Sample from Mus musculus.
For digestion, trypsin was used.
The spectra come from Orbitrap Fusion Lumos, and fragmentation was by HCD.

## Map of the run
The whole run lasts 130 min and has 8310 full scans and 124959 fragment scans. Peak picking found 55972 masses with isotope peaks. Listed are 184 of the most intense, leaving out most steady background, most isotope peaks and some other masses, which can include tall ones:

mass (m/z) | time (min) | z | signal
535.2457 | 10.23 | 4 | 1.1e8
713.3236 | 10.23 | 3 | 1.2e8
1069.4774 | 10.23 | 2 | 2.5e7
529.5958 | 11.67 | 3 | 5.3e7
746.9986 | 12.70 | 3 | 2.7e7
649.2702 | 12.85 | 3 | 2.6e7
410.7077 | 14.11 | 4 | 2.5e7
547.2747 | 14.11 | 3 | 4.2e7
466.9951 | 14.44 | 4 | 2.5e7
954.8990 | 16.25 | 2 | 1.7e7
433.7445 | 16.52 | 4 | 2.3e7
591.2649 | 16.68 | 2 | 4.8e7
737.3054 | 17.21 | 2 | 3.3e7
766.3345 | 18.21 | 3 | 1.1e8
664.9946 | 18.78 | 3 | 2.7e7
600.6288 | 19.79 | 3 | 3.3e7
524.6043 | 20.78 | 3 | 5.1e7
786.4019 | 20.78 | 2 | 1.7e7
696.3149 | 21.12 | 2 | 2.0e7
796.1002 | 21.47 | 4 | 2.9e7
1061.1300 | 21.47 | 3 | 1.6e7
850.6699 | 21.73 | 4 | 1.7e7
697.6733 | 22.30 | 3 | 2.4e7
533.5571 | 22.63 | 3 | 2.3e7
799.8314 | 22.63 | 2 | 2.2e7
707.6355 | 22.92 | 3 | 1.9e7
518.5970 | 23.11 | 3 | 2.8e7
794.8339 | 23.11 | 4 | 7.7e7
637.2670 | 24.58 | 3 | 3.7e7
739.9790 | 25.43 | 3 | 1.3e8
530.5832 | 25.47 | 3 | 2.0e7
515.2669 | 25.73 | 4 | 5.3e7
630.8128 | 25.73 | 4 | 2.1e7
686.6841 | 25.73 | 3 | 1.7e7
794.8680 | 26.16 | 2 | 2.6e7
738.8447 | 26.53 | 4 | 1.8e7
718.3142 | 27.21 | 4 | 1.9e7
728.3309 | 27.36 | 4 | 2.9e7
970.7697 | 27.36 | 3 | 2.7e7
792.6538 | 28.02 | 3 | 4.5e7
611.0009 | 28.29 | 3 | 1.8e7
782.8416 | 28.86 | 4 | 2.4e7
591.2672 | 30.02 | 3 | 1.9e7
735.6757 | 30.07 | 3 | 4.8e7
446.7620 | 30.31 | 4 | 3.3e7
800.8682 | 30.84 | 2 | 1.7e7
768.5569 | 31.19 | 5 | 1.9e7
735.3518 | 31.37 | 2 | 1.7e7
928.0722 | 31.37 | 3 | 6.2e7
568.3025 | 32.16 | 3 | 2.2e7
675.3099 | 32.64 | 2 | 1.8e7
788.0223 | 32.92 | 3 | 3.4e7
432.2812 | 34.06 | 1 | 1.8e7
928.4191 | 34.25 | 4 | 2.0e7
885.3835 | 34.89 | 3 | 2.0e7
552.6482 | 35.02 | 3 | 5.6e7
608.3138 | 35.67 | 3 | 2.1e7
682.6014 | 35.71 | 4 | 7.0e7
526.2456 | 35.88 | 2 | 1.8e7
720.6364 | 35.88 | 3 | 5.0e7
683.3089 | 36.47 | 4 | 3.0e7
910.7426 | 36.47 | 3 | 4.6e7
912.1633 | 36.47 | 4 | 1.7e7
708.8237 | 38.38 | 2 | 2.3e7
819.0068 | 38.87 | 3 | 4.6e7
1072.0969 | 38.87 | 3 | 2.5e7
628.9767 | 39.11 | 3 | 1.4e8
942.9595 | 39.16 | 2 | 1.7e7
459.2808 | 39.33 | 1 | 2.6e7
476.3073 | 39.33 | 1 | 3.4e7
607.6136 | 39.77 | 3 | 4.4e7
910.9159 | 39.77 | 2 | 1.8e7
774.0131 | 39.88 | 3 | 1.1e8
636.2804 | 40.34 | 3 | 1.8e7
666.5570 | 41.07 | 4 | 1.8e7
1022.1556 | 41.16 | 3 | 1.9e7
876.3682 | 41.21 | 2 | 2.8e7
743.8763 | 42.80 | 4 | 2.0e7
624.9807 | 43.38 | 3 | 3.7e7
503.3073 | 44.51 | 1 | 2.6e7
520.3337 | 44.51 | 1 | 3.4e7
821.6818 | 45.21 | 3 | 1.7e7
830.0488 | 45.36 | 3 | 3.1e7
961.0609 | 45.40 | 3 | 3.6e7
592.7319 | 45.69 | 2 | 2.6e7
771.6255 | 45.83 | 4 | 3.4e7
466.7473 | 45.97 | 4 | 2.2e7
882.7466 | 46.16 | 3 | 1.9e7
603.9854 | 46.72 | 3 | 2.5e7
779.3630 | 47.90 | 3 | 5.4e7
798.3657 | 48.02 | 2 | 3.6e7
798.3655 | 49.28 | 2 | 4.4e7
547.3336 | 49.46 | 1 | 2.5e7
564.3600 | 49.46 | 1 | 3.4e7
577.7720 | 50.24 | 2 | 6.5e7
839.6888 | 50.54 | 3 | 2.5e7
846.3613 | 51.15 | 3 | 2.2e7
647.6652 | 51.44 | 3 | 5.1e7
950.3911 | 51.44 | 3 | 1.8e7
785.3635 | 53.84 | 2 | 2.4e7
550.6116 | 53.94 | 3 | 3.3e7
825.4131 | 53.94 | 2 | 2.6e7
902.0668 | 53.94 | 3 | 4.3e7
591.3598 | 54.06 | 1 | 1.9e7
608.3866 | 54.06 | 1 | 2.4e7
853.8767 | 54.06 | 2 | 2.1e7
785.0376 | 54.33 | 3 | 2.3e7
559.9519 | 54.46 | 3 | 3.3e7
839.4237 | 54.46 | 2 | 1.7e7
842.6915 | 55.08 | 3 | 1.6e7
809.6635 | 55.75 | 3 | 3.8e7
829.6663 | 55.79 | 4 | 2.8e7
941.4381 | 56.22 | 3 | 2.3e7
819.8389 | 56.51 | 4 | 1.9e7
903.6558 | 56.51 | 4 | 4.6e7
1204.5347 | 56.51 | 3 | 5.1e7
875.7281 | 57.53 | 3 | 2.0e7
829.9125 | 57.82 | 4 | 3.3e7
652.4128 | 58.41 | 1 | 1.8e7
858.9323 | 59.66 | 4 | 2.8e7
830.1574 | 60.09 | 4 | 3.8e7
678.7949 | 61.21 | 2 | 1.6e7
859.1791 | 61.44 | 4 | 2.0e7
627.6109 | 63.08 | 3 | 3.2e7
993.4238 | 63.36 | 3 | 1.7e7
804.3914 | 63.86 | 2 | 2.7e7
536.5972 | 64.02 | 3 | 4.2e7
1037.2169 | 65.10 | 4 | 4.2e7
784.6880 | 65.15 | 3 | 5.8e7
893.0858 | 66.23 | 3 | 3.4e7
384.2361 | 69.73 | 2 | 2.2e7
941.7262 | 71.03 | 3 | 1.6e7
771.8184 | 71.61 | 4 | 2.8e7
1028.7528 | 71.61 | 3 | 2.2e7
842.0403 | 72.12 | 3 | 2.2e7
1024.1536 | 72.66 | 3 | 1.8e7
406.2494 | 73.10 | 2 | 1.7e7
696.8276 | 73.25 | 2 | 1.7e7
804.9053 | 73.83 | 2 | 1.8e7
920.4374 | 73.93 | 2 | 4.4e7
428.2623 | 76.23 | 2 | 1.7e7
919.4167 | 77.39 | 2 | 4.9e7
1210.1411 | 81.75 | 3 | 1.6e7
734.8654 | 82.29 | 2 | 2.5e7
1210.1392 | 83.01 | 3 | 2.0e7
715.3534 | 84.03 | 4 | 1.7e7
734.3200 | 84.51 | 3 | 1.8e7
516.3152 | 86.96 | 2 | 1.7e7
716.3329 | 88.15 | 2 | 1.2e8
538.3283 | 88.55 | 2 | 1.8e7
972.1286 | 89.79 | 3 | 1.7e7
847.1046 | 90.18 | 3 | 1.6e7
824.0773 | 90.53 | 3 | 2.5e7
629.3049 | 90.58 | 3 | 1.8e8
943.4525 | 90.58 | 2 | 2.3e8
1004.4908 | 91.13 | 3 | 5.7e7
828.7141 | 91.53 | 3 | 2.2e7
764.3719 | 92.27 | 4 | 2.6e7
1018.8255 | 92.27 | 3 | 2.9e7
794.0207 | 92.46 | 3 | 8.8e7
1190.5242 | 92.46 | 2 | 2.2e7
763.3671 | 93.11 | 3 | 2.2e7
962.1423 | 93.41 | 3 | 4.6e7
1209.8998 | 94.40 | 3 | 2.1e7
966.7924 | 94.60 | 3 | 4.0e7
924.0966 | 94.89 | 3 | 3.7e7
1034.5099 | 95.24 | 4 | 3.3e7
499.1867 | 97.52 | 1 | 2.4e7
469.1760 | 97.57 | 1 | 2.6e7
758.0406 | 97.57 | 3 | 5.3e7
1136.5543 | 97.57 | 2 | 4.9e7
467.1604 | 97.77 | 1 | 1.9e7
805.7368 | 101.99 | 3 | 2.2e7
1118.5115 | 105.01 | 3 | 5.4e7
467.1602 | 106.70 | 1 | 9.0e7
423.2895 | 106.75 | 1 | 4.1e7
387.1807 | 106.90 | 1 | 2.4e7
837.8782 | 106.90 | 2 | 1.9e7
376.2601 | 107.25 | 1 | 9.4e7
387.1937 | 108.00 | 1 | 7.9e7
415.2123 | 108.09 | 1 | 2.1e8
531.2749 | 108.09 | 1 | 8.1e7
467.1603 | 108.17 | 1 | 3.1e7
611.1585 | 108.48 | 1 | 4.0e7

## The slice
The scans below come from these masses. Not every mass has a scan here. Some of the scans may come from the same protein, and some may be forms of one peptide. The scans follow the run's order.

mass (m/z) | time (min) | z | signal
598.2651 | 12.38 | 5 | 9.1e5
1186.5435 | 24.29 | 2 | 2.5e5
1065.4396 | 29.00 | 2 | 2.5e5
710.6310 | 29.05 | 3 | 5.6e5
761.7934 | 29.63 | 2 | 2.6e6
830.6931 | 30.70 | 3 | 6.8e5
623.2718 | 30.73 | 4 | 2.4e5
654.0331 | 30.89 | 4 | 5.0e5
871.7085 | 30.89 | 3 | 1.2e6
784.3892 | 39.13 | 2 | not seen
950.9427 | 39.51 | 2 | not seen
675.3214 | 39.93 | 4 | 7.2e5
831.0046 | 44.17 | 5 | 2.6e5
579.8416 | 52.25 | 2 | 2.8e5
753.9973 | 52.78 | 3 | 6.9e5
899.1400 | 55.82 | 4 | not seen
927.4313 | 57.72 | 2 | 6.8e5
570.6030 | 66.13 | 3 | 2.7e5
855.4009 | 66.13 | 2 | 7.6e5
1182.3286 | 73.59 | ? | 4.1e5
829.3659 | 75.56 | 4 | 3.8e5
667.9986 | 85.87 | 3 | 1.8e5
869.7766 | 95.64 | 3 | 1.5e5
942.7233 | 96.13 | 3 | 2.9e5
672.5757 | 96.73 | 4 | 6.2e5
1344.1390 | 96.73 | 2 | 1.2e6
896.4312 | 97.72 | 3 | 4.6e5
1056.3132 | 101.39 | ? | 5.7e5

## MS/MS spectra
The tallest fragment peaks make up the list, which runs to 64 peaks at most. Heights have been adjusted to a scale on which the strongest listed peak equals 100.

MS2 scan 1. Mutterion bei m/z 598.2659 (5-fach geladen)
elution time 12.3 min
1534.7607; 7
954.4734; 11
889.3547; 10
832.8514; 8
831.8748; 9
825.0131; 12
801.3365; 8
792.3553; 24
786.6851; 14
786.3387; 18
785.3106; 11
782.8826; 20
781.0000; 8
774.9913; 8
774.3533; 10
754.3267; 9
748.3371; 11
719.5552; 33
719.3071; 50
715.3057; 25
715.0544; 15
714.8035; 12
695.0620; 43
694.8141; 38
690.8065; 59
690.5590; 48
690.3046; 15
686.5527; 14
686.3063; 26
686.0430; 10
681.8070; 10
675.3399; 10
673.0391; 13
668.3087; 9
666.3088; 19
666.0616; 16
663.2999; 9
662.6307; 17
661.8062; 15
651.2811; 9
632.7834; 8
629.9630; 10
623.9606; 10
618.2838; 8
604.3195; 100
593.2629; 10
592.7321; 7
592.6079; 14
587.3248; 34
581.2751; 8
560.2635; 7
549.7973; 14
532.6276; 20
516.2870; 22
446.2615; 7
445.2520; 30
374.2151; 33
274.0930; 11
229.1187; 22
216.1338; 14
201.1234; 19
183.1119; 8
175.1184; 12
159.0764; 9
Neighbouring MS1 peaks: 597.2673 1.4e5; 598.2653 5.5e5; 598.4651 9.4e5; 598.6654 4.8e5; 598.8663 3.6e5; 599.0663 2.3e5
Fragment matches: [(175.12, "y1"), (201.12, "a2"), (229.12, "b2"), (374.22, "y3"), (445.25, "y4"), (516.29, "y5"), (587.32, "y6"), (604.32, "y11²⁺"), (662.63, "y18³⁺"), (782.88, "y15-H3PO4²⁺"), (825.01, "y22³⁺"), (831.87, "y15²⁺"), (954.47, "y9")]
Best match: IDASKNEEDEGHSNSS(ph)PRHTEAAAAQR
Confidence: 0.80

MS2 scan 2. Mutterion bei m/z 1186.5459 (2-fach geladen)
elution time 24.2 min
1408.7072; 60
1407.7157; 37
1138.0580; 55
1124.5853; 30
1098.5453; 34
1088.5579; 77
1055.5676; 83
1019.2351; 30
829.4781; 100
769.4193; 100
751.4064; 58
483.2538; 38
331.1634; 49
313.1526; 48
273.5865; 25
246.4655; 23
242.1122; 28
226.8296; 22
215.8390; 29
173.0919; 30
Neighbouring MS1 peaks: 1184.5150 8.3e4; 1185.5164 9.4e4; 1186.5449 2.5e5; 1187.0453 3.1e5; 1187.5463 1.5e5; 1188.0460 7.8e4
Fragment matches: [(173.09, "b2"), (242.11, "b3-H2O"), (313.15, "b4-H2O"), (331.16, "b4"), (483.25, "b6-H2O"), (769.42, "b9-H3PO4"), (829.48, "y7"), (1055.57, "y9"), (1124.59, "y10-H3PO4"), (1407.72, "y13-H3PO4"), (1408.71, "y13-H3PO4 isotope")]
Best match: TASAVAGKT(ph)PDAS(ph)PEPKDQTLK
Confidence: 0.80
Not ruled out: TAS(ph)AVAGKTPDAS(ph)PEPKDQTLK, probability 0.10
The doubt is over which residue is modified.

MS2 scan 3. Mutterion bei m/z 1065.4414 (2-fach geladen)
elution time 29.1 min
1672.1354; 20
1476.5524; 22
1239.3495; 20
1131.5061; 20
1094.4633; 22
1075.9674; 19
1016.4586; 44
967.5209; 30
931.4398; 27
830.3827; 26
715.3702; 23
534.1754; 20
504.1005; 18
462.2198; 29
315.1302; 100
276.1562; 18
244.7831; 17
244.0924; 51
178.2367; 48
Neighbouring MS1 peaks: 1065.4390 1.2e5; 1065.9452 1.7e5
Fragment matches: [(244.09, "b2"), (276.16, "y2"), (315.13, "b3"), (462.22, "y4"), (830.38, "y8-H3PO4"), (931.44, "y9-H3PO4"), (1016.46, "parent-H3PO4²⁺"), (1131.51, "y11-H3PO4")]
Best match: DQALKDDDAETGLT(ph)DGEEK
Confidence: 0.75
Not ruled out: DQALKDDDAET(ph)GLTDGEEK, probability 0.15
The doubt is over which residue is modified.

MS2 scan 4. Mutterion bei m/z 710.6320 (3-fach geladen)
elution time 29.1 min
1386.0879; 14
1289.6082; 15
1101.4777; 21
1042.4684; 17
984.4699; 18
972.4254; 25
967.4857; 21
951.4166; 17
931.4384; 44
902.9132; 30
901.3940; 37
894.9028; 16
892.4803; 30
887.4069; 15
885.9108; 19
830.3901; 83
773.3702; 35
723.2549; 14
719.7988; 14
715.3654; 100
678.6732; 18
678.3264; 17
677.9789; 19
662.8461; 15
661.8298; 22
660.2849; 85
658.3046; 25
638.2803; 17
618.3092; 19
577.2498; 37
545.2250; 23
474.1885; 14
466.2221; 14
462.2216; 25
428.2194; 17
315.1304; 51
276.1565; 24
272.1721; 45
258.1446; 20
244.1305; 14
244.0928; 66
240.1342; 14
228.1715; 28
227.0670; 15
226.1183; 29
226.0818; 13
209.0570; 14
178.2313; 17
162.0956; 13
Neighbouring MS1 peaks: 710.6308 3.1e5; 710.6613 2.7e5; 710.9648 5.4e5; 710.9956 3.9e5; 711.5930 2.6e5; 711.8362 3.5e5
Fragment matches: [(226.08, "b2-H2O"), (227.07, "b2-NH3"), (244.09, "b2"), (244.13, "int(KD)"), (258.14, "y2-H2O"), (276.16, "y2"), (315.13, "b3"), (428.22, "b4"), (462.22, "y4"), (466.22, "y9-H3PO4²⁺"), (474.19, "int(KDDD)"), (577.25, "y5"), (660.28, "y6-H3PO4"), (677.98, "parent-H3PO4³⁺"), (773.37, "y7-H3PO4"), (830.39, "y8-H3PO4"), (894.90, "y17-H3PO4²⁺"), (901.39, "b8"), (931.44, "y9-H3PO4"), (972.43, "b9"), (1101.48, "b10")]
Best match: DQALKDDDAETGLT(ph)DGEEK
Confidence: 0.99

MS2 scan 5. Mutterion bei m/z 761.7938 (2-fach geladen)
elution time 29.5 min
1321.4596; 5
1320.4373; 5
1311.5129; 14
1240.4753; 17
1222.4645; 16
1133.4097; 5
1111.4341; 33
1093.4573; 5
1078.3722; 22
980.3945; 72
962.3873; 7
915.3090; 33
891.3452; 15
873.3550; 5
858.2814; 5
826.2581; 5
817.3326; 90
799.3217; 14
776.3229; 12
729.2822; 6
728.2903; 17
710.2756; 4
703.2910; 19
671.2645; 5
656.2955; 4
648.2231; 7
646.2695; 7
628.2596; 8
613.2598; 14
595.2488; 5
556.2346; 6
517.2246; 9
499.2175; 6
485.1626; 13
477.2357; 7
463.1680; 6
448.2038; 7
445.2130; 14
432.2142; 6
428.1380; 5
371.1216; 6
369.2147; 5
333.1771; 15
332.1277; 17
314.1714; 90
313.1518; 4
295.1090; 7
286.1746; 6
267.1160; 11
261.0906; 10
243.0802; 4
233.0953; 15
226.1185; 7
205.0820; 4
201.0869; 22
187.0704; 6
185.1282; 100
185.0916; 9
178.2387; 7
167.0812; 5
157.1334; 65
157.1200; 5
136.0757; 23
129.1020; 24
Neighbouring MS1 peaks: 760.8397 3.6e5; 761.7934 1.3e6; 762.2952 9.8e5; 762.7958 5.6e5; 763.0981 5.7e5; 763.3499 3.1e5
Fragment matches: [(136.08, "imm Y"), (157.13, "a2"), (185.13, "b2"), (187.07, "y2-H2O"), (201.09, "int(AE)"), (205.08, "y2"), (233.10, "int(EM-CO)"), (243.08, "int(EM-H2O)"), (261.09, "int(EM)"), (267.12, "int(MY-CO)"), (286.17, "a3"), (295.11, "int(MY)"), (314.17, "b3"), (332.13, "int(AEM)"), (333.18, "y3"), (445.21, "b4"), (448.20, "y4"), (517.22, "y5-H3PO4"), (646.27, "y6-H3PO4"), (703.29, "y7-H3PO4"), (817.33, "y9-H3PO4"), (858.28, "y8"), (915.31, "y9"), (980.39, "y10-H3PO4"), (1078.37, "y10"), (1111.43, "y11-H3PO4"), (1240.48, "y12-H3PO4"), (1311.51, "y13-H3PO4"), (1320.44, "y12-H2O")]
Best match: LAEMYGGGES(ph)DKDA
Confidence: 0.99

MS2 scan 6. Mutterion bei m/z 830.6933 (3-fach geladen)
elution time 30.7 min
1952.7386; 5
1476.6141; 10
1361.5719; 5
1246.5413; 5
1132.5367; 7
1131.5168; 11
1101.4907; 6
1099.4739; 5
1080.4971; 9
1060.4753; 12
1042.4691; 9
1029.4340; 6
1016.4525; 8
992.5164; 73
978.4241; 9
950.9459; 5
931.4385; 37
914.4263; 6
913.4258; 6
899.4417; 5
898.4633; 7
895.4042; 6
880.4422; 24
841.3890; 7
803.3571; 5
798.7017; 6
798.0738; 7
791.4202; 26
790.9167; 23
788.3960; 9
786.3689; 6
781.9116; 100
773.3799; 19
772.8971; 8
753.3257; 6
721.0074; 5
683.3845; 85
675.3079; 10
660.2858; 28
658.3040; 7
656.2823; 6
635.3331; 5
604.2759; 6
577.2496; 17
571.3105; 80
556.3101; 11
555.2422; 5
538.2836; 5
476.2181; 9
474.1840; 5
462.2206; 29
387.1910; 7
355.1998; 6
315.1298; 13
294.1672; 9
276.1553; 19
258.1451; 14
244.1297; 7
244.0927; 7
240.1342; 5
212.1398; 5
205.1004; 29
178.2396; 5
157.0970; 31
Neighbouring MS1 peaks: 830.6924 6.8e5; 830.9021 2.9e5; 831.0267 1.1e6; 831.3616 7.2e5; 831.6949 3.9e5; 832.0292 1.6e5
Compared with scan 4, the neutral mass is about 360.18 Da heavier. Recurring here: scan 4's y2, y4 and y5. Moved by the same mass: scan 4's b2 to 604.28 (b5 here), b3 to 675.31 (b6 here), b4 to 788.40 (b7 here).
Fragment matches: [(205.10, "a2"), (258.15, "y2-H2O"), (276.16, "y2"), (315.13, "int(DQA)"), (387.19, "y3-H2O"), (462.22, "y4"), (474.18, "int(KDDD)"), (476.22, "b4"), (577.25, "y5"), (604.28, "b5"), (658.30, "b12-NH3²⁺"), (660.29, "y6-H3PO4"), (675.31, "b6"), (753.33, "y20³⁺"), (788.40, "b7"), (931.44, "y9-H3PO4"), (1016.45, "y19-H3PO4²⁺"), (1060.48, "y10-H3PO4"), (1080.50, "y20-H3PO4²⁺"), (1131.52, "y11-H3PO4"), (1246.54, "y12-H3PO4"), (1361.57, "y13-H3PO4"), (1476.61, "y14-H3PO4")]
Best match: TMKDQALKDDDAETGLT(ph)DGEEK
Confidence: 0.90
Not ruled out: TMKDQALKDDDAET(ph)GLTDGEEK, probability 0.10
The doubt is over which residue is modified.

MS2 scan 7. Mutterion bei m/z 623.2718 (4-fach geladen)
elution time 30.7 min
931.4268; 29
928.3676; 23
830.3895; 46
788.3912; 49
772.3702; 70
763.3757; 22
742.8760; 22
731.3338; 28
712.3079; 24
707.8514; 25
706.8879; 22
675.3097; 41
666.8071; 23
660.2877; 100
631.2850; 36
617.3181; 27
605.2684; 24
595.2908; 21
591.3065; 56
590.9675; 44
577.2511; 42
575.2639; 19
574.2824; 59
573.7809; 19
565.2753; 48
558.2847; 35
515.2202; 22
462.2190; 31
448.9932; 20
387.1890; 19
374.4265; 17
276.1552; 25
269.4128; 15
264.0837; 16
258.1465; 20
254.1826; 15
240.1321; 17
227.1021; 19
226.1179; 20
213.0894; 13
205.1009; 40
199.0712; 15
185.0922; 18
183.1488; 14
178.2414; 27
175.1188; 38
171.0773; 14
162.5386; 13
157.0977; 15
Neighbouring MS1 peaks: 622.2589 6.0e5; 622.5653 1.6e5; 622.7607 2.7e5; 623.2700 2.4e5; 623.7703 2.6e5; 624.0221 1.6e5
The same neutral mass as scan 6, at another charge and at about the same time. Shared peaks include that scan's b6, b7, y2, y4 and y5.
Fragment matches: [(205.10, "a2"), (258.15, "y2-H2O"), (276.16, "y2"), (387.19, "y3-H2O"), (462.22, "y4"), (515.22, "y9²⁺"), (573.78, "b10²⁺"), (577.25, "y5"), (631.29, "b11²⁺"), (660.29, "y6-H3PO4"), (666.81, "b12²⁺"), (675.31, "b6"), (731.33, "b13²⁺"), (788.39, "b7"), (830.39, "y8-H3PO4"), (928.37, "y8"), (931.43, "y9-H3PO4")]
Best match: TMKDQALKDDDAETGLT(ph)DGEEK
Confidence: 0.99

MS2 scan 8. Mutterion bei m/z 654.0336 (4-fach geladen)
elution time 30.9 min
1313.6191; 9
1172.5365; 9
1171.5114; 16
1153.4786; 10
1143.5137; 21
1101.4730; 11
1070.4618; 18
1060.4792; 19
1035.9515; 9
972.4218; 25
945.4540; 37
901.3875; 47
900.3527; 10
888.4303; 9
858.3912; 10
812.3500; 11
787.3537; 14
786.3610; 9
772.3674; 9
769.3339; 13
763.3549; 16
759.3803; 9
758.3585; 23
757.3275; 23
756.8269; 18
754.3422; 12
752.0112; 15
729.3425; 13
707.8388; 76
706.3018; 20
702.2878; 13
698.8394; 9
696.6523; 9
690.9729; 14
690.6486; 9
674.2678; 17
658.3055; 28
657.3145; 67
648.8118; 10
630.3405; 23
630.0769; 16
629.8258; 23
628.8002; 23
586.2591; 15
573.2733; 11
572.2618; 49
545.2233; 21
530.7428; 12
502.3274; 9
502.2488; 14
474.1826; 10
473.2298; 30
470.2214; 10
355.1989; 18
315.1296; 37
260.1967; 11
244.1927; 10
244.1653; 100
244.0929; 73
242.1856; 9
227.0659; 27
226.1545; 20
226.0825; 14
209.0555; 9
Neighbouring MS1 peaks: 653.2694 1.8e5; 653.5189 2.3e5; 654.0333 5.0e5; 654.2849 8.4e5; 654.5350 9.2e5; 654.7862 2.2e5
Against scan 4, the neutral mass is about 483.23 Da heavier. Recurring here: that scan's b2, b3, b8, b9 and b10. Shifted by that mass: scan 4's y2 to 759.38 (y6 here), y4 to 945.45 (y8 here), y5 to 1060.48 (y9 here).
Fragment matches: [(226.08, "b2-H2O"), (226.15, "y2-H2O"), (227.07, "b2-NH3"), (242.19, "int(LK)"), (244.09, "b2"), (244.17, "y2"), (315.13, "b3"), (355.20, "y3-H2O"), (473.23, "y8²⁺"), (474.18, "int(KDDD)"), (502.25, "y4"), (530.74, "y9²⁺"), (572.26, "y10-H3PO4²⁺"), (628.80, "y11-H3PO4²⁺"), (630.34, "y5"), (657.31, "y12-H3PO4²⁺"), (706.30, "y12²⁺"), (707.84, "y13-H3PO4²⁺"), (756.83, "y13²⁺"), (757.33, "y13²⁺ isotope"), (759.38, "y6"), (769.33, "b7-NH3"), (786.36, "b7"), (812.35, "y14-H2O²⁺"), (888.43, "y7"), (901.39, "b8"), (945.45, "y8"), (972.42, "b9"), (1060.48, "y9"), (1101.47, "b10"), (1143.51, "y10-H3PO4"), (1313.62, "y12-H3PO4")]
Best match: DQALKDDDAETGLT(ph)DGEEKEEPK
Confidence: 0.99

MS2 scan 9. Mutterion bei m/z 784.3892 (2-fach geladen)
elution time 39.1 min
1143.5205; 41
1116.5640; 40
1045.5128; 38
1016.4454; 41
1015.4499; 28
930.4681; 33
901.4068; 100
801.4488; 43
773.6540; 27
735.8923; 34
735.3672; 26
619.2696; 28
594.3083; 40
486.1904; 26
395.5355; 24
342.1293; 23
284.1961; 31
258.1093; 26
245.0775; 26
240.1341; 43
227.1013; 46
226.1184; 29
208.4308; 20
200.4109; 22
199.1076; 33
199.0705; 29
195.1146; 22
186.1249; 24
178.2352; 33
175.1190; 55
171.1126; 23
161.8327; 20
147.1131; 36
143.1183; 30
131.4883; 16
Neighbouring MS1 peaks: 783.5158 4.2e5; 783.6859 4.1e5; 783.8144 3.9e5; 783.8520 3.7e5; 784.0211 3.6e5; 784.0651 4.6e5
Fragment matches: nothing assigned
Best match: unidentified

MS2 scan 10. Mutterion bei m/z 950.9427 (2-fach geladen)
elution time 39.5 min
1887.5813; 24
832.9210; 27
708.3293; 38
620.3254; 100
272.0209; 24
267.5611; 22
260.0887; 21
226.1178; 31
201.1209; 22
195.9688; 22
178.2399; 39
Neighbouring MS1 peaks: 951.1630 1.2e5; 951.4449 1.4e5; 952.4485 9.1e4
Fragment matches: [(201.12, "b2"), (620.33, "y5")]
Best match: LSMPQSAAVNTT(ph)PPHNR
Confidence: 0.40
Not ruled out: LSMPQS(ph)AAVNTTPPHNR, probability 0.10; LSMPQSAAVNT(ph)TPPHNR, probability 0.05
The doubt is over which residue is modified.

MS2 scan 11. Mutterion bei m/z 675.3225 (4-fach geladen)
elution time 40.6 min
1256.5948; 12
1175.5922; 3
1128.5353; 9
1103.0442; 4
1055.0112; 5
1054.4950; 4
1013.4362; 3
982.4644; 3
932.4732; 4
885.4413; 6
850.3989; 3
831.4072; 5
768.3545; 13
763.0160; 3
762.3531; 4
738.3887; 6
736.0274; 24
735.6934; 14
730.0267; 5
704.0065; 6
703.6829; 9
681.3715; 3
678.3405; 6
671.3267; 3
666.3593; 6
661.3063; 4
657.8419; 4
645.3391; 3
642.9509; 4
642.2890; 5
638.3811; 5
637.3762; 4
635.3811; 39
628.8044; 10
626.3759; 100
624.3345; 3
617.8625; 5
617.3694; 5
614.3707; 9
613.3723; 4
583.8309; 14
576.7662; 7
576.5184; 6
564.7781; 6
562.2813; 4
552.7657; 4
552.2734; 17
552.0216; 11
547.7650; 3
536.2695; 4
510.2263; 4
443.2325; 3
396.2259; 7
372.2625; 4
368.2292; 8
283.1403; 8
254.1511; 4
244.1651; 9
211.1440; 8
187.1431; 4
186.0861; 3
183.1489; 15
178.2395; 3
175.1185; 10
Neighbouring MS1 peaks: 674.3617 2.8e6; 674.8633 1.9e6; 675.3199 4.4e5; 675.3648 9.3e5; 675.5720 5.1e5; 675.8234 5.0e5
Fragment matches: [(186.09, "b3"), (244.17, "y2"), (283.14, "b4"), (368.23, "a5"), (372.26, "y3"), (396.23, "b5"), (443.23, "y8²⁺"), (536.27, "y10²⁺"), (564.78, "y11²⁺"), (624.33, "y5"), (628.80, "y13²⁺"), (678.34, "y14²⁺"), (681.37, "y6"), (738.39, "y7"), (768.35, "y23³⁺"), (885.44, "y8"), (1054.50, "y10-NH3"), (1103.04, "y23-H3PO4²⁺"), (1128.54, "y11"), (1256.59, "y13")]
Best match: GGAPLPPS(ph)GSKDQAVGAGGEFGGHDKPK
Confidence: 0.45
Not ruled out: GGAPLPPSGS(ph)KDQAVGAGGEFGGHDKPK, probability 0.45
The doubt is over which residue is modified.

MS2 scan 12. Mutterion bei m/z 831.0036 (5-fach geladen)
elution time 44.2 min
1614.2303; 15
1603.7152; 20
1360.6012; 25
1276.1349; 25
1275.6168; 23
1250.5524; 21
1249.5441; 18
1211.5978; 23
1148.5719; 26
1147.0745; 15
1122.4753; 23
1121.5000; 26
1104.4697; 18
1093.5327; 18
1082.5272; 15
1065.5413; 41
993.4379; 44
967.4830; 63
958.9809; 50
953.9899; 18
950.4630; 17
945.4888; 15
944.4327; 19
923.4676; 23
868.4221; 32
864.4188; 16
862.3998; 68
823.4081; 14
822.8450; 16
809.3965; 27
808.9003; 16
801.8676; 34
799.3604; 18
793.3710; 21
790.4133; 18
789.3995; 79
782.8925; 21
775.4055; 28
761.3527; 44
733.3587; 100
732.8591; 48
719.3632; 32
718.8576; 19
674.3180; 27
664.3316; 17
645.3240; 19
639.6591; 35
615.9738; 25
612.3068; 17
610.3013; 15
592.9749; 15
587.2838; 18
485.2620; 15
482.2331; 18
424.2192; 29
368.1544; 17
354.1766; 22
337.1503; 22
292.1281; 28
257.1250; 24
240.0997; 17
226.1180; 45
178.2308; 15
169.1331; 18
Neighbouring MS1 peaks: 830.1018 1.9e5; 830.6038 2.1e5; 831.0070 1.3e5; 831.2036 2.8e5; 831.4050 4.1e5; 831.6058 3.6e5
Fragment matches: [(226.12, "int(QP)"), (257.13, "int(QQ)"), (292.13, "int(YQ)"), (354.18, "int(QQP)"), (424.22, "y4"), (482.23, "int(QQQP)"), (485.26, "int(PHHI)"), (587.28, "y5"), (612.31, "b5"), (645.32, "b17³⁺"), (664.33, "b11²⁺"), (674.32, "y6"), (732.86, "b12²⁺"), (761.35, "y7"), (789.40, "b13²⁺"), (801.87, "y14²⁺"), (862.40, "y8"), (868.42, "b7"), (923.47, "b16-NH3²⁺"), (958.98, "b17-NH3²⁺"), (967.48, "b17²⁺"), (993.44, "y9"), (1065.54, "b19²⁺"), (1093.53, "b9"), (1104.47, "y10-NH3"), (1121.50, "y10"), (1147.07, "b20²⁺"), (1249.54, "y11"), (1250.55, "y11 isotope"), (1360.60, "y12-NH3")]
Best match: RPTEQQQPQPHHIPTSAPVYQQPQQQQMTSSYGGYK
Confidence: 0.99

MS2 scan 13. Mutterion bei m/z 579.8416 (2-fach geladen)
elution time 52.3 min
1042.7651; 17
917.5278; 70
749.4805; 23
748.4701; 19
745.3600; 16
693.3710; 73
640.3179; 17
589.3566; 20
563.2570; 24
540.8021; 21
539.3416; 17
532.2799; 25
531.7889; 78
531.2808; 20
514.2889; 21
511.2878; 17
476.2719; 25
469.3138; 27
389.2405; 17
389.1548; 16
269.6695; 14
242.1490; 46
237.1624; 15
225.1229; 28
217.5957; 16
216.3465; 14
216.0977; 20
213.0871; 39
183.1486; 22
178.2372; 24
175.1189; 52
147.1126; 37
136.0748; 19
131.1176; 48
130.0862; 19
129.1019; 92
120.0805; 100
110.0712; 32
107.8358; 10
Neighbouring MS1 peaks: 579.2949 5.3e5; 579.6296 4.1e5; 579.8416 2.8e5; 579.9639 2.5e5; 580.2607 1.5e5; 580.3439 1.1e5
Fragment matches: [(129.10, "y1-H2O"), (130.09, "y1-NH3"), (147.11, "y1"), (225.12, "b2-NH3"), (242.15, "b2"), (389.24, "y3"), (476.27, "y4"), (514.29, "y9-H2O²⁺"), (589.36, "y5"), (917.53, "y8")]
Best match: LQSQLLSIEK
Confidence: 0.80
Not ruled out: LQSQLLSLEK, probability 0.15
The sequence fits with Ile and with Leu.

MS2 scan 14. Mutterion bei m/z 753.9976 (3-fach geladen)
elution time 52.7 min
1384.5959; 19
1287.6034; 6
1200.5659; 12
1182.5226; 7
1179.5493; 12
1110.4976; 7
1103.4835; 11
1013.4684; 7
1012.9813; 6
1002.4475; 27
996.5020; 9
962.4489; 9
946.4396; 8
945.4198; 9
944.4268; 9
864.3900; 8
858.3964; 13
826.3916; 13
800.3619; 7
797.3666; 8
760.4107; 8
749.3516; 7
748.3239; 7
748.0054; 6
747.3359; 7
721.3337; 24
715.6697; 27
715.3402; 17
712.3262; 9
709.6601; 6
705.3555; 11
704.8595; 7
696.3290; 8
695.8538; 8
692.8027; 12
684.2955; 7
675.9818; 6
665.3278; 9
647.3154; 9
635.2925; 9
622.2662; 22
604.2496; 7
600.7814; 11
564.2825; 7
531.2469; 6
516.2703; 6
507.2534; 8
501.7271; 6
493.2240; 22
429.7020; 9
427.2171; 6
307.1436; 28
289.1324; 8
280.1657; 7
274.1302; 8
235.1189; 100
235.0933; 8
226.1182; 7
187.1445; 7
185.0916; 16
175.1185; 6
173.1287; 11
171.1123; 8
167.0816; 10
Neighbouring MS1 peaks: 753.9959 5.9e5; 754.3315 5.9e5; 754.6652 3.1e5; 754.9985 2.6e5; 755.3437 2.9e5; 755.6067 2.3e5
Fragment matches: [(167.08, "int(PS-H2O)"), (185.09, "int(PS)"), (235.12, "b2"), (289.13, "y2-H2O"), (307.14, "y2"), (427.22, "int(PSIE)"), (429.70, "y6²⁺"), (493.22, "y3"), (501.73, "y8²⁺"), (564.28, "b5"), (600.78, "y10²⁺"), (604.25, "y4-H2O"), (622.27, "y4"), (635.29, "y11-H3PO4²⁺"), (647.32, "b6-H2O"), (665.33, "b6"), (692.80, "b13-H2O²⁺"), (721.33, "y5"), (748.01, "parent-H2O³⁺"), (748.32, "parent-NH3³⁺"), (749.35, "y13-H3PO4²⁺"), (760.41, "b7-H2O"), (858.40, "y6"), (864.39, "y15-H3PO4²⁺"), (945.42, "y7"), (962.45, "b9-H3PO4"), (1002.45, "y8"), (1012.98, "y18-H3PO4²⁺"), (1103.48, "y9"), (1182.52, "y10-H2O"), (1200.57, "y10"), (1384.60, "b13-H2O")]
Best match: HPSIETLDS(ph)PTGSHVEWC(cam)K
Confidence: 0.99

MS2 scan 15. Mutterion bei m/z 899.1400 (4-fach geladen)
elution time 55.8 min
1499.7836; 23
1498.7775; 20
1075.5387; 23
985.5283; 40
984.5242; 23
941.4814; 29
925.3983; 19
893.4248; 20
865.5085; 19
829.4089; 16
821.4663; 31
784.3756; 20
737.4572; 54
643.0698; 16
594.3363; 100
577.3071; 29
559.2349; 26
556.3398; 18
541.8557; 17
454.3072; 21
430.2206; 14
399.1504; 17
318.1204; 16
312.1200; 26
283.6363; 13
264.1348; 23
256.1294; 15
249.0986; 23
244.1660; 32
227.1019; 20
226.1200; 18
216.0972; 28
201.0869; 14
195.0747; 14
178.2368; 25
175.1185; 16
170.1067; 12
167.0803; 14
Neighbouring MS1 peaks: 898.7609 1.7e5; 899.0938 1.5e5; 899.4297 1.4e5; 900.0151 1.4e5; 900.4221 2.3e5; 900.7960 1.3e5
Fragment matches: [(201.09, "b2"), (226.12, "int(GAP)"), (244.17, "y2"), (312.12, "b3-H2O"), (454.31, "y4"), (559.23, "b6"), (737.46, "y7"), (865.51, "y9")]
Best match: AEEAASASADGDPSGEEEEPEVTSS(ph)DTGAPVSPLPK
Confidence: 0.10
Not ruled out: AEEAASAS(ph)ADGDPSGEEEEPEVTSSDTGAPVSPLPK, probability 0.10; AEEAASASADGDPS(ph)GEEEEPEVTSSDTGAPVSPLPK, probability 0.10; AEEAASASADGDPSGEEEEPEVTS(ph)SDTGAPVSPLPK, probability 0.10
The doubt is over which residue is modified.

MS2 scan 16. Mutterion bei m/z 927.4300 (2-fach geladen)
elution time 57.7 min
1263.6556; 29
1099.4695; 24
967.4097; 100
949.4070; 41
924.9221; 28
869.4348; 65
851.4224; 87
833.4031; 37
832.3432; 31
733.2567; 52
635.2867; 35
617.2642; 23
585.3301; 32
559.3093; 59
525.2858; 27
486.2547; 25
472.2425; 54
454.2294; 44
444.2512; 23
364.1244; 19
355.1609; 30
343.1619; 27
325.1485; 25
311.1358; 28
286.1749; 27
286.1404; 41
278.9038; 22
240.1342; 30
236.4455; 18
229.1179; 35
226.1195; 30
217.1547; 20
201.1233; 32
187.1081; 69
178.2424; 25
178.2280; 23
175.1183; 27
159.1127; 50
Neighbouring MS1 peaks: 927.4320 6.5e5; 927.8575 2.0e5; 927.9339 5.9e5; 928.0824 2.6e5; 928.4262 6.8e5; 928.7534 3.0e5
Fragment matches: [(159.11, "a2"), (187.11, "b2"), (201.12, "int(IS)"), (217.15, "y2"), (226.12, "int(QP)"), (229.12, "int(VE)"), (286.14, "int(VEG)"), (286.17, "b3"), (343.16, "int(PSGT)"), (444.25, "y5-H2O"), (454.23, "b5-H2O"), (472.24, "b5"), (559.31, "y6"), (585.33, "b6"), (869.43, "b9-H2O"), (949.41, "y10-H2O"), (967.41, "y10")]
Best match: SVVEGISSQPGSS(ph)PSGTVV
Confidence: 0.55
Not ruled out: SVVEGISSQPGS(ph)SPSGTVV, probability 0.15; SVVEGISS(ph)QPGSSPSGTVV, probability 0.10; SVVEGIS(ph)SQPGSSPSGTVV, probability 0.05
The doubt is over which residue is modified.

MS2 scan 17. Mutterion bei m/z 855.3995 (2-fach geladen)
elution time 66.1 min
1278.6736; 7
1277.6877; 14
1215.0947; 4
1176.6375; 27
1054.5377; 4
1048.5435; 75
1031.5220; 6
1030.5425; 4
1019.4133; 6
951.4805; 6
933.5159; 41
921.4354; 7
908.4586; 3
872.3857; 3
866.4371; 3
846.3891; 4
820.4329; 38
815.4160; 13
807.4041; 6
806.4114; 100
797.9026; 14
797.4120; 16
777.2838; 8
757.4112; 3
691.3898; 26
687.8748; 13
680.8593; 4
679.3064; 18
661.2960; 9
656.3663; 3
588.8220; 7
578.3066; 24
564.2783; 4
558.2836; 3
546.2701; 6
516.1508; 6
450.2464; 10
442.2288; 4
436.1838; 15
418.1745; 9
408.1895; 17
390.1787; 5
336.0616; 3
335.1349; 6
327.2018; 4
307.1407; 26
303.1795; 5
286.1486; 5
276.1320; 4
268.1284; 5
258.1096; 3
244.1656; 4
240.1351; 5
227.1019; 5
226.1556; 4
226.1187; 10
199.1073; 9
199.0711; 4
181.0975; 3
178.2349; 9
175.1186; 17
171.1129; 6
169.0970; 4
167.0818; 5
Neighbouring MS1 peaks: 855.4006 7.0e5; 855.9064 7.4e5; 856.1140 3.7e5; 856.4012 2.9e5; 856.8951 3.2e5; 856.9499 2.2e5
Fragment matches: [(171.11, "int(PT-CO)"), (175.12, "y1"), (181.10, "int(PT-H2O)"), (199.11, "int(PT)"), (286.15, "y2-NH3"), (303.18, "y2"), (327.20, "int(PTK)"), (335.13, "b4-H3PO4"), (336.06, "b3"), (436.18, "b5-H3PO4"), (442.23, "int(PTKD)"), (450.25, "y3"), (516.15, "b5-H2O"), (564.28, "b6-H3PO4"), (578.31, "y4"), (588.82, "y9²⁺"), (679.31, "b7-H3PO4"), (687.87, "y11²⁺"), (691.39, "y5"), (777.28, "b7"), (806.41, "parent-H3PO4²⁺"), (820.43, "y6"), (846.39, "parent-H2O²⁺"), (921.44, "b9-H3PO4"), (933.52, "y7"), (1019.41, "b9"), (1030.54, "y8-H2O"), (1031.52, "y8-NH3"), (1048.54, "y8"), (1176.64, "y9"), (1277.69, "y10")]
Best match: (pyro)-QGS(ph)PTKDIEIQFQR
Confidence: 0.99

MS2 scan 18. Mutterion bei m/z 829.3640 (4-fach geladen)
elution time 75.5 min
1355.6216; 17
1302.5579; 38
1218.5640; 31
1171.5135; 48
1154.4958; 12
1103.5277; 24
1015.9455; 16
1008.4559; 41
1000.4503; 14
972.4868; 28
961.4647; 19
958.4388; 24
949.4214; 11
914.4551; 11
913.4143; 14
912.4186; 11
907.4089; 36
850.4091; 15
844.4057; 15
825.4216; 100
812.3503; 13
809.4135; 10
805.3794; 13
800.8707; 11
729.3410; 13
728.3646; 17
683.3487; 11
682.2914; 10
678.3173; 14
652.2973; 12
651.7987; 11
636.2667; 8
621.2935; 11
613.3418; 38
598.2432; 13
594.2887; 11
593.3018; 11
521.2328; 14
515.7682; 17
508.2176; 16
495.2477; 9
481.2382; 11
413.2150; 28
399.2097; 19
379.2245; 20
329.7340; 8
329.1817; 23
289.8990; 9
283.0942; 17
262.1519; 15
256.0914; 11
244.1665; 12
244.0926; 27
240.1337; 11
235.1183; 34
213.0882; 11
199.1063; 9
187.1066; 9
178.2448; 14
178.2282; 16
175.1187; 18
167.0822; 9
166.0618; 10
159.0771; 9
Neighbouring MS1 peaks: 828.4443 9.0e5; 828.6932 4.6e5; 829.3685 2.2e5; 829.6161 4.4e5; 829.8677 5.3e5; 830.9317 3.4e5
Fragment matches: [(159.08, "b2"), (175.12, "y1"), (213.09, "int(DP)"), (235.12, "int(PH)"), (256.09, "b3-H2O"), (262.15, "y2"), (399.21, "y3"), (413.22, "y7²⁺"), (481.24, "b10-H3PO4²⁺"), (508.22, "b5"), (521.23, "b10-H2O²⁺"), (593.30, "a6"), (594.29, "b12-H3PO4²⁺"), (613.34, "y5"), (621.29, "b6"), (651.80, "b13-H3PO4²⁺"), (652.30, "b13-H3PO4²⁺ isotope"), (678.32, "b7"), (728.36, "y6"), (825.42, "y7"), (949.42, "y16-NH3²⁺"), (961.46, "b10-H3PO4"), (972.49, "y8"), (1103.53, "y9"), (1218.56, "y10"), (1302.56, "b24-H3PO4²⁺"), (1355.62, "y11")]
Best match: ASDPHLGTLS(ph)PEDSELETHDMFPDTIHSR
Confidence: 0.80
Not ruled out: ASDPHLGT(ph)LSPEDSELETHDMFPDTIHSR, probability 0.15
The doubt is over which residue is modified.

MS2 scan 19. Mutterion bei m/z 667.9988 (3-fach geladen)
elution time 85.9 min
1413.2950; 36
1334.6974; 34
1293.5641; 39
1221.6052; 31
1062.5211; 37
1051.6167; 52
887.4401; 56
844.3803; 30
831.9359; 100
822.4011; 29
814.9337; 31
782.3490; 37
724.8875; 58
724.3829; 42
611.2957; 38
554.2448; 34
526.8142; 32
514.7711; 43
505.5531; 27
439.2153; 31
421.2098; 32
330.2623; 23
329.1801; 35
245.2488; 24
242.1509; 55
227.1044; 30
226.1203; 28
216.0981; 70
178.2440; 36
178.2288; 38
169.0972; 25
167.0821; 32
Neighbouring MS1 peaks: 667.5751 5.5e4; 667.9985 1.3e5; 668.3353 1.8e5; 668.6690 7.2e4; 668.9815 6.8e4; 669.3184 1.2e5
Fragment matches: [(216.10, "int(QS)"), (242.15, "b2"), (329.18, "b3"), (421.21, "y3-H2O"), (439.22, "y3"), (554.24, "y4"), (611.30, "y10-H3PO4²⁺"), (724.38, "y12-H3PO4²⁺"), (724.89, "b12²⁺"), (782.35, "y6"), (831.94, "y14-H3PO4²⁺"), (1221.61, "y10-H3PO4"), (1334.70, "y11-H3PO4")]
Best match: LQSQLLS(ph)IEKEVDEYK
Confidence: 0.99

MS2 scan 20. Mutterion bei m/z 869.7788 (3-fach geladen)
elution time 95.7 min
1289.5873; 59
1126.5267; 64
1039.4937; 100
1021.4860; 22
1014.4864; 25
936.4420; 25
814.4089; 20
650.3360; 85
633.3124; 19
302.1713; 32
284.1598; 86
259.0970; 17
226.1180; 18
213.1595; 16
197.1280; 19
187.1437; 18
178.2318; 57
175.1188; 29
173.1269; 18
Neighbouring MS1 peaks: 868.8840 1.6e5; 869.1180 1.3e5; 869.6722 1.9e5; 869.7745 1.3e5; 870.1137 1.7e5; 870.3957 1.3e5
Fragment matches: [(175.12, "y1"), (284.16, "b3-H2O"), (302.17, "b3"), (633.31, "y6-NH3"), (650.34, "y6"), (1021.49, "y9-H2O"), (1039.49, "y9"), (1126.53, "y10"), (1289.59, "y11")]
Best match: STLINSLFLTDLYSPEYPGPSHR
Confidence: 0.90

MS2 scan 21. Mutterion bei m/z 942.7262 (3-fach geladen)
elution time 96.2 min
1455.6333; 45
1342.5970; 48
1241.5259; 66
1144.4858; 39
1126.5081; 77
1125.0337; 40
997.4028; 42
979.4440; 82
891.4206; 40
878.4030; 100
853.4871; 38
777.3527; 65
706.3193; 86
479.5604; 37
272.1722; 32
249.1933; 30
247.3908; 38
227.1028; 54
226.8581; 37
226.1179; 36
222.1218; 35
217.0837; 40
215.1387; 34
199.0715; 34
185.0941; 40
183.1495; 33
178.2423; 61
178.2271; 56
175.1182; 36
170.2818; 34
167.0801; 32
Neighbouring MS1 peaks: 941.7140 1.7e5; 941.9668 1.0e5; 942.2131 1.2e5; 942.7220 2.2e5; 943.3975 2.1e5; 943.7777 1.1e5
Fragment matches: [(175.12, "y1"), (199.07, "int(ES-H2O)"), (215.14, "int(IT)"), (217.08, "int(ES)"), (227.10, "int(EP)"), (706.32, "y5"), (777.35, "y6"), (878.40, "y7"), (979.44, "y8"), (997.40, "b10-H3PO4"), (1126.51, "y9"), (1144.49, "b11-H3PO4"), (1241.53, "y10"), (1342.60, "y11")]
Best match: AADS(ph)EPESEVFEITDFTTASEWER
Confidence: 0.55
Not ruled out: AADSEPES(ph)EVFEITDFTTASEWER, probability 0.35
The doubt is over which residue is modified.

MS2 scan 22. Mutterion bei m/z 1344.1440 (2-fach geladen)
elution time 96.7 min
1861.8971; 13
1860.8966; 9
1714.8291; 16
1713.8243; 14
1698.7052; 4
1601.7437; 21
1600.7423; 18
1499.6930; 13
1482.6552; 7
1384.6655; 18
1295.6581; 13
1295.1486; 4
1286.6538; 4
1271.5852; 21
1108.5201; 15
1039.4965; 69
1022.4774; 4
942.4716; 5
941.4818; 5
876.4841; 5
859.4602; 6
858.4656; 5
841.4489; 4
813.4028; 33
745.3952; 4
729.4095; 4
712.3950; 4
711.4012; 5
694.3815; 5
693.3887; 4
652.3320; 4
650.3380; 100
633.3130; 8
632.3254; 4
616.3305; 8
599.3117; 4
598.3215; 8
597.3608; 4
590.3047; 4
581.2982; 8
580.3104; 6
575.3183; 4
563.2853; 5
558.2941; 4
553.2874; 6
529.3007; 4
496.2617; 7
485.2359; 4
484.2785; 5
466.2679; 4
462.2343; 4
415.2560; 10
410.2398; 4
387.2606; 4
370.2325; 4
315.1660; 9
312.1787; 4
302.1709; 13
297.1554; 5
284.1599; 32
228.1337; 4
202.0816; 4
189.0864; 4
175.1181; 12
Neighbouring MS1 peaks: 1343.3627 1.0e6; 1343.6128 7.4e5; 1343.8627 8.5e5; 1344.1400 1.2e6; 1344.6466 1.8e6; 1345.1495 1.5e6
Relative to scan 20, the neutral mass is about 79.96 Da heavier. Recurring here: that scan's b3, y1, y6 and y9.
Fragment matches: [(175.12, "y1"), (189.09, "b2"), (202.08, "int(NS)"), (228.13, "int(IN)"), (284.16, "b3-H2O"), (297.16, "int(INS-H2O)"), (302.17, "b3"), (312.18, "y2"), (315.17, "int(INS)"), (387.26, "a4"), (415.26, "b4"), (462.23, "int(NSLF)"), (496.26, "y4"), (529.30, "b5"), (553.29, "y5"), (598.32, "b6-H2O"), (599.31, "b6-NH3"), (616.33, "b6"), (632.33, "y6-H2O"), (633.31, "y6-NH3"), (650.34, "y6"), (711.40, "b7-H2O"), (712.40, "b7-NH3"), (729.41, "b7"), (813.40, "y7"), (858.47, "b8-H2O"), (859.46, "b8-NH3"), (876.48, "b8"), (1022.48, "y9-NH3"), (1039.50, "y9"), (1108.52, "y10-H3PO4"), (1271.59, "y11-H3PO4"), (1295.15, "parent-H3PO4²⁺"), (1384.67, "y12-H3PO4"), (1482.66, "y12"), (1499.69, "y13-H3PO4"), (1600.74, "y14-H3PO4"), (1601.74, "y14-H3PO4 isotope"), (1698.71, "y14"), (1713.82, "y15-H3PO4"), (1714.83, "y15-H3PO4 isotope"), (1860.90, "y16-H3PO4"), (1861.90, "y16-H3PO4 isotope")]
Best match: STLINSLFLTDLYS(ph)PEYPGPSHR
Confidence: 0.99

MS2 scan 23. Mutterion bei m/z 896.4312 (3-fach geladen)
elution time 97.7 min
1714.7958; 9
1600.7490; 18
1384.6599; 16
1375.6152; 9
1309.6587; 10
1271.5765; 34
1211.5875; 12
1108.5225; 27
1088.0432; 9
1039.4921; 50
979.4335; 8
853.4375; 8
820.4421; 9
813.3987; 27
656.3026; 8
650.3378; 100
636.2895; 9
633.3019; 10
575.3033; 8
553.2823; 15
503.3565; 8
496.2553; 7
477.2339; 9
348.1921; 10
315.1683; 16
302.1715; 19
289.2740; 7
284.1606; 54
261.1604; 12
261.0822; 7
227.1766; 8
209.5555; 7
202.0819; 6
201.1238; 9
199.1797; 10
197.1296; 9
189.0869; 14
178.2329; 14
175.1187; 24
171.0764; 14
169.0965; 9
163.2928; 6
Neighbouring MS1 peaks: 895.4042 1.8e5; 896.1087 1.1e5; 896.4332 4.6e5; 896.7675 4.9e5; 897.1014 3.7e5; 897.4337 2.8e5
The same neutral mass as scan 22, in a different charge state. Recurring here: scan 22's b2, b3, y1, y5, y6, y7 and y9.
Fragment matches: [(171.08, "b2-H2O"), (175.12, "y1"), (189.09, "b2"), (199.18, "int(LI-CO)"), (201.12, "int(SL)"), (202.08, "int(NS)"), (227.18, "int(LI)"), (261.16, "int(LF)"), (284.16, "b3-H2O"), (302.17, "b3"), (315.17, "int(INS)"), (348.19, "int(SLF)"), (477.23, "int(FLTD)"), (553.28, "y5"), (633.30, "y6-NH3"), (636.29, "y11-H3PO4²⁺"), (650.34, "y6"), (813.40, "y7"), (1039.49, "y9"), (1108.52, "y10-H3PO4"), (1271.58, "y11-H3PO4"), (1384.66, "y12-H3PO4"), (1600.75, "y14-H3PO4")]
Best match: STLINSLFLTDLYS(ph)PEYPGPSHR
Confidence: 0.99

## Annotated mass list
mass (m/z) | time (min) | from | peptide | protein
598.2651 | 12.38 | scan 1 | IDASKNEEDEGHSNSS(ph)PRHTEAAAAQR (uncertain) | Hnrnpd, if the peptide is right
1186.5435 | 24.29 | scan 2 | TASAVAGKT(ph)PDAS(ph)PEPKDQTLK (site uncertain) | Psmd1
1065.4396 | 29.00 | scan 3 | DQALKDDDAETGLT(ph)DGEEK (site uncertain) | Syt1
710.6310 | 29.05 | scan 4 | DQALKDDDAETGLT(ph)DGEEK | Syt1
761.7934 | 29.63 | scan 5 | LAEMYGGGES(ph)DKDA | Cdh10
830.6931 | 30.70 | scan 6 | TMKDQALKDDDAETGLT(ph)DGEEK (site uncertain) | Syt1
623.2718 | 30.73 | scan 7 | TMKDQALKDDDAETGLT(ph)DGEEK | Syt1
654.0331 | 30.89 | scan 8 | DQALKDDDAETGLT(ph)DGEEKEEPK | Syt1
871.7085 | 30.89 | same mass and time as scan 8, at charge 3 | DQALKDDDAETGLT(ph)DGEEKEEPK | Syt1
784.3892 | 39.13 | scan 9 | unassigned | -
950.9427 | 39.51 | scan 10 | LSMPQSAAVNTT(ph)PPHNR (only a guess) | Ralgapb, if the peptide is right
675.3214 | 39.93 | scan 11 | GGAPLPPS(ph)GSKDQAVGAGGEFGGHDKPK (site uncertain) | Slc32a1
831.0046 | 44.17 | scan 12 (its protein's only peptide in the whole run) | RPTEQQQPQPHHIPTSAPVYQQPQQQQMTSSYGGYK | Lasp1 (rests on one peptide)
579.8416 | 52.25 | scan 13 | LQSQLLSIEK (I or L uncertain) | Dnm1 (or a close relative)
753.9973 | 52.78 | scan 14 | HPSIETLDS(ph)PTGSHVEWC(cam)K | Mtmr1
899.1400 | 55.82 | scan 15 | AEEAASASADGDPSGEEEEPEVTSS(ph)DTGAPVSPLPK (only a guess) | Dmwd, if the peptide is right
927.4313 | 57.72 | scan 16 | SVVEGISSQPGSS(ph)PSGTVV (site uncertain) | Dmwd
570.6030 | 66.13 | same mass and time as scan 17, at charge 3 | (pyro)-QGS(ph)PTKDIEIQFQR | Tiam2
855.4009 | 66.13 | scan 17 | (pyro)-QGS(ph)PTKDIEIQFQR | Tiam2
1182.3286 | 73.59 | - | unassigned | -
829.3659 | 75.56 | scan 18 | ASDPHLGTLS(ph)PEDSELETHDMFPDTIHSR (site uncertain) | Map4k2
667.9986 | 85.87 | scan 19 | LQSQLLS(ph)IEKEVDEYK | Dnm1
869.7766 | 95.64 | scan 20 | STLINSLFLTDLYSPEYPGPSHR | Septin7
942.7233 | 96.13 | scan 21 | AADS(ph)EPESEVFEITDFTTASEWER (site uncertain) | Rab3gap1
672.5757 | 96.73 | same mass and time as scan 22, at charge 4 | STLINSLFLTDLYS(ph)PEYPGPSHR | Septin7
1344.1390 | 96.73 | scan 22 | STLINSLFLTDLYS(ph)PEYPGPSHR | Septin7
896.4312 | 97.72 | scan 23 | STLINSLFLTDLYS(ph)PEYPGPSHR | Septin7
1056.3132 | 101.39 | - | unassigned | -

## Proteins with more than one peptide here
- Scans 3, 4, 6, 7 and 8: 3 peptides of Synaptotagmin-1 (Syt1, P46096). These scans cover residues 112-137 of its 421 residues.
- Scans 13 and 19: 2 peptides of Dynamin-1 (Dnm1, P39053). These scans cover residues 300-315 of its 867 residues. 1 of the peptides could also come from a close relative.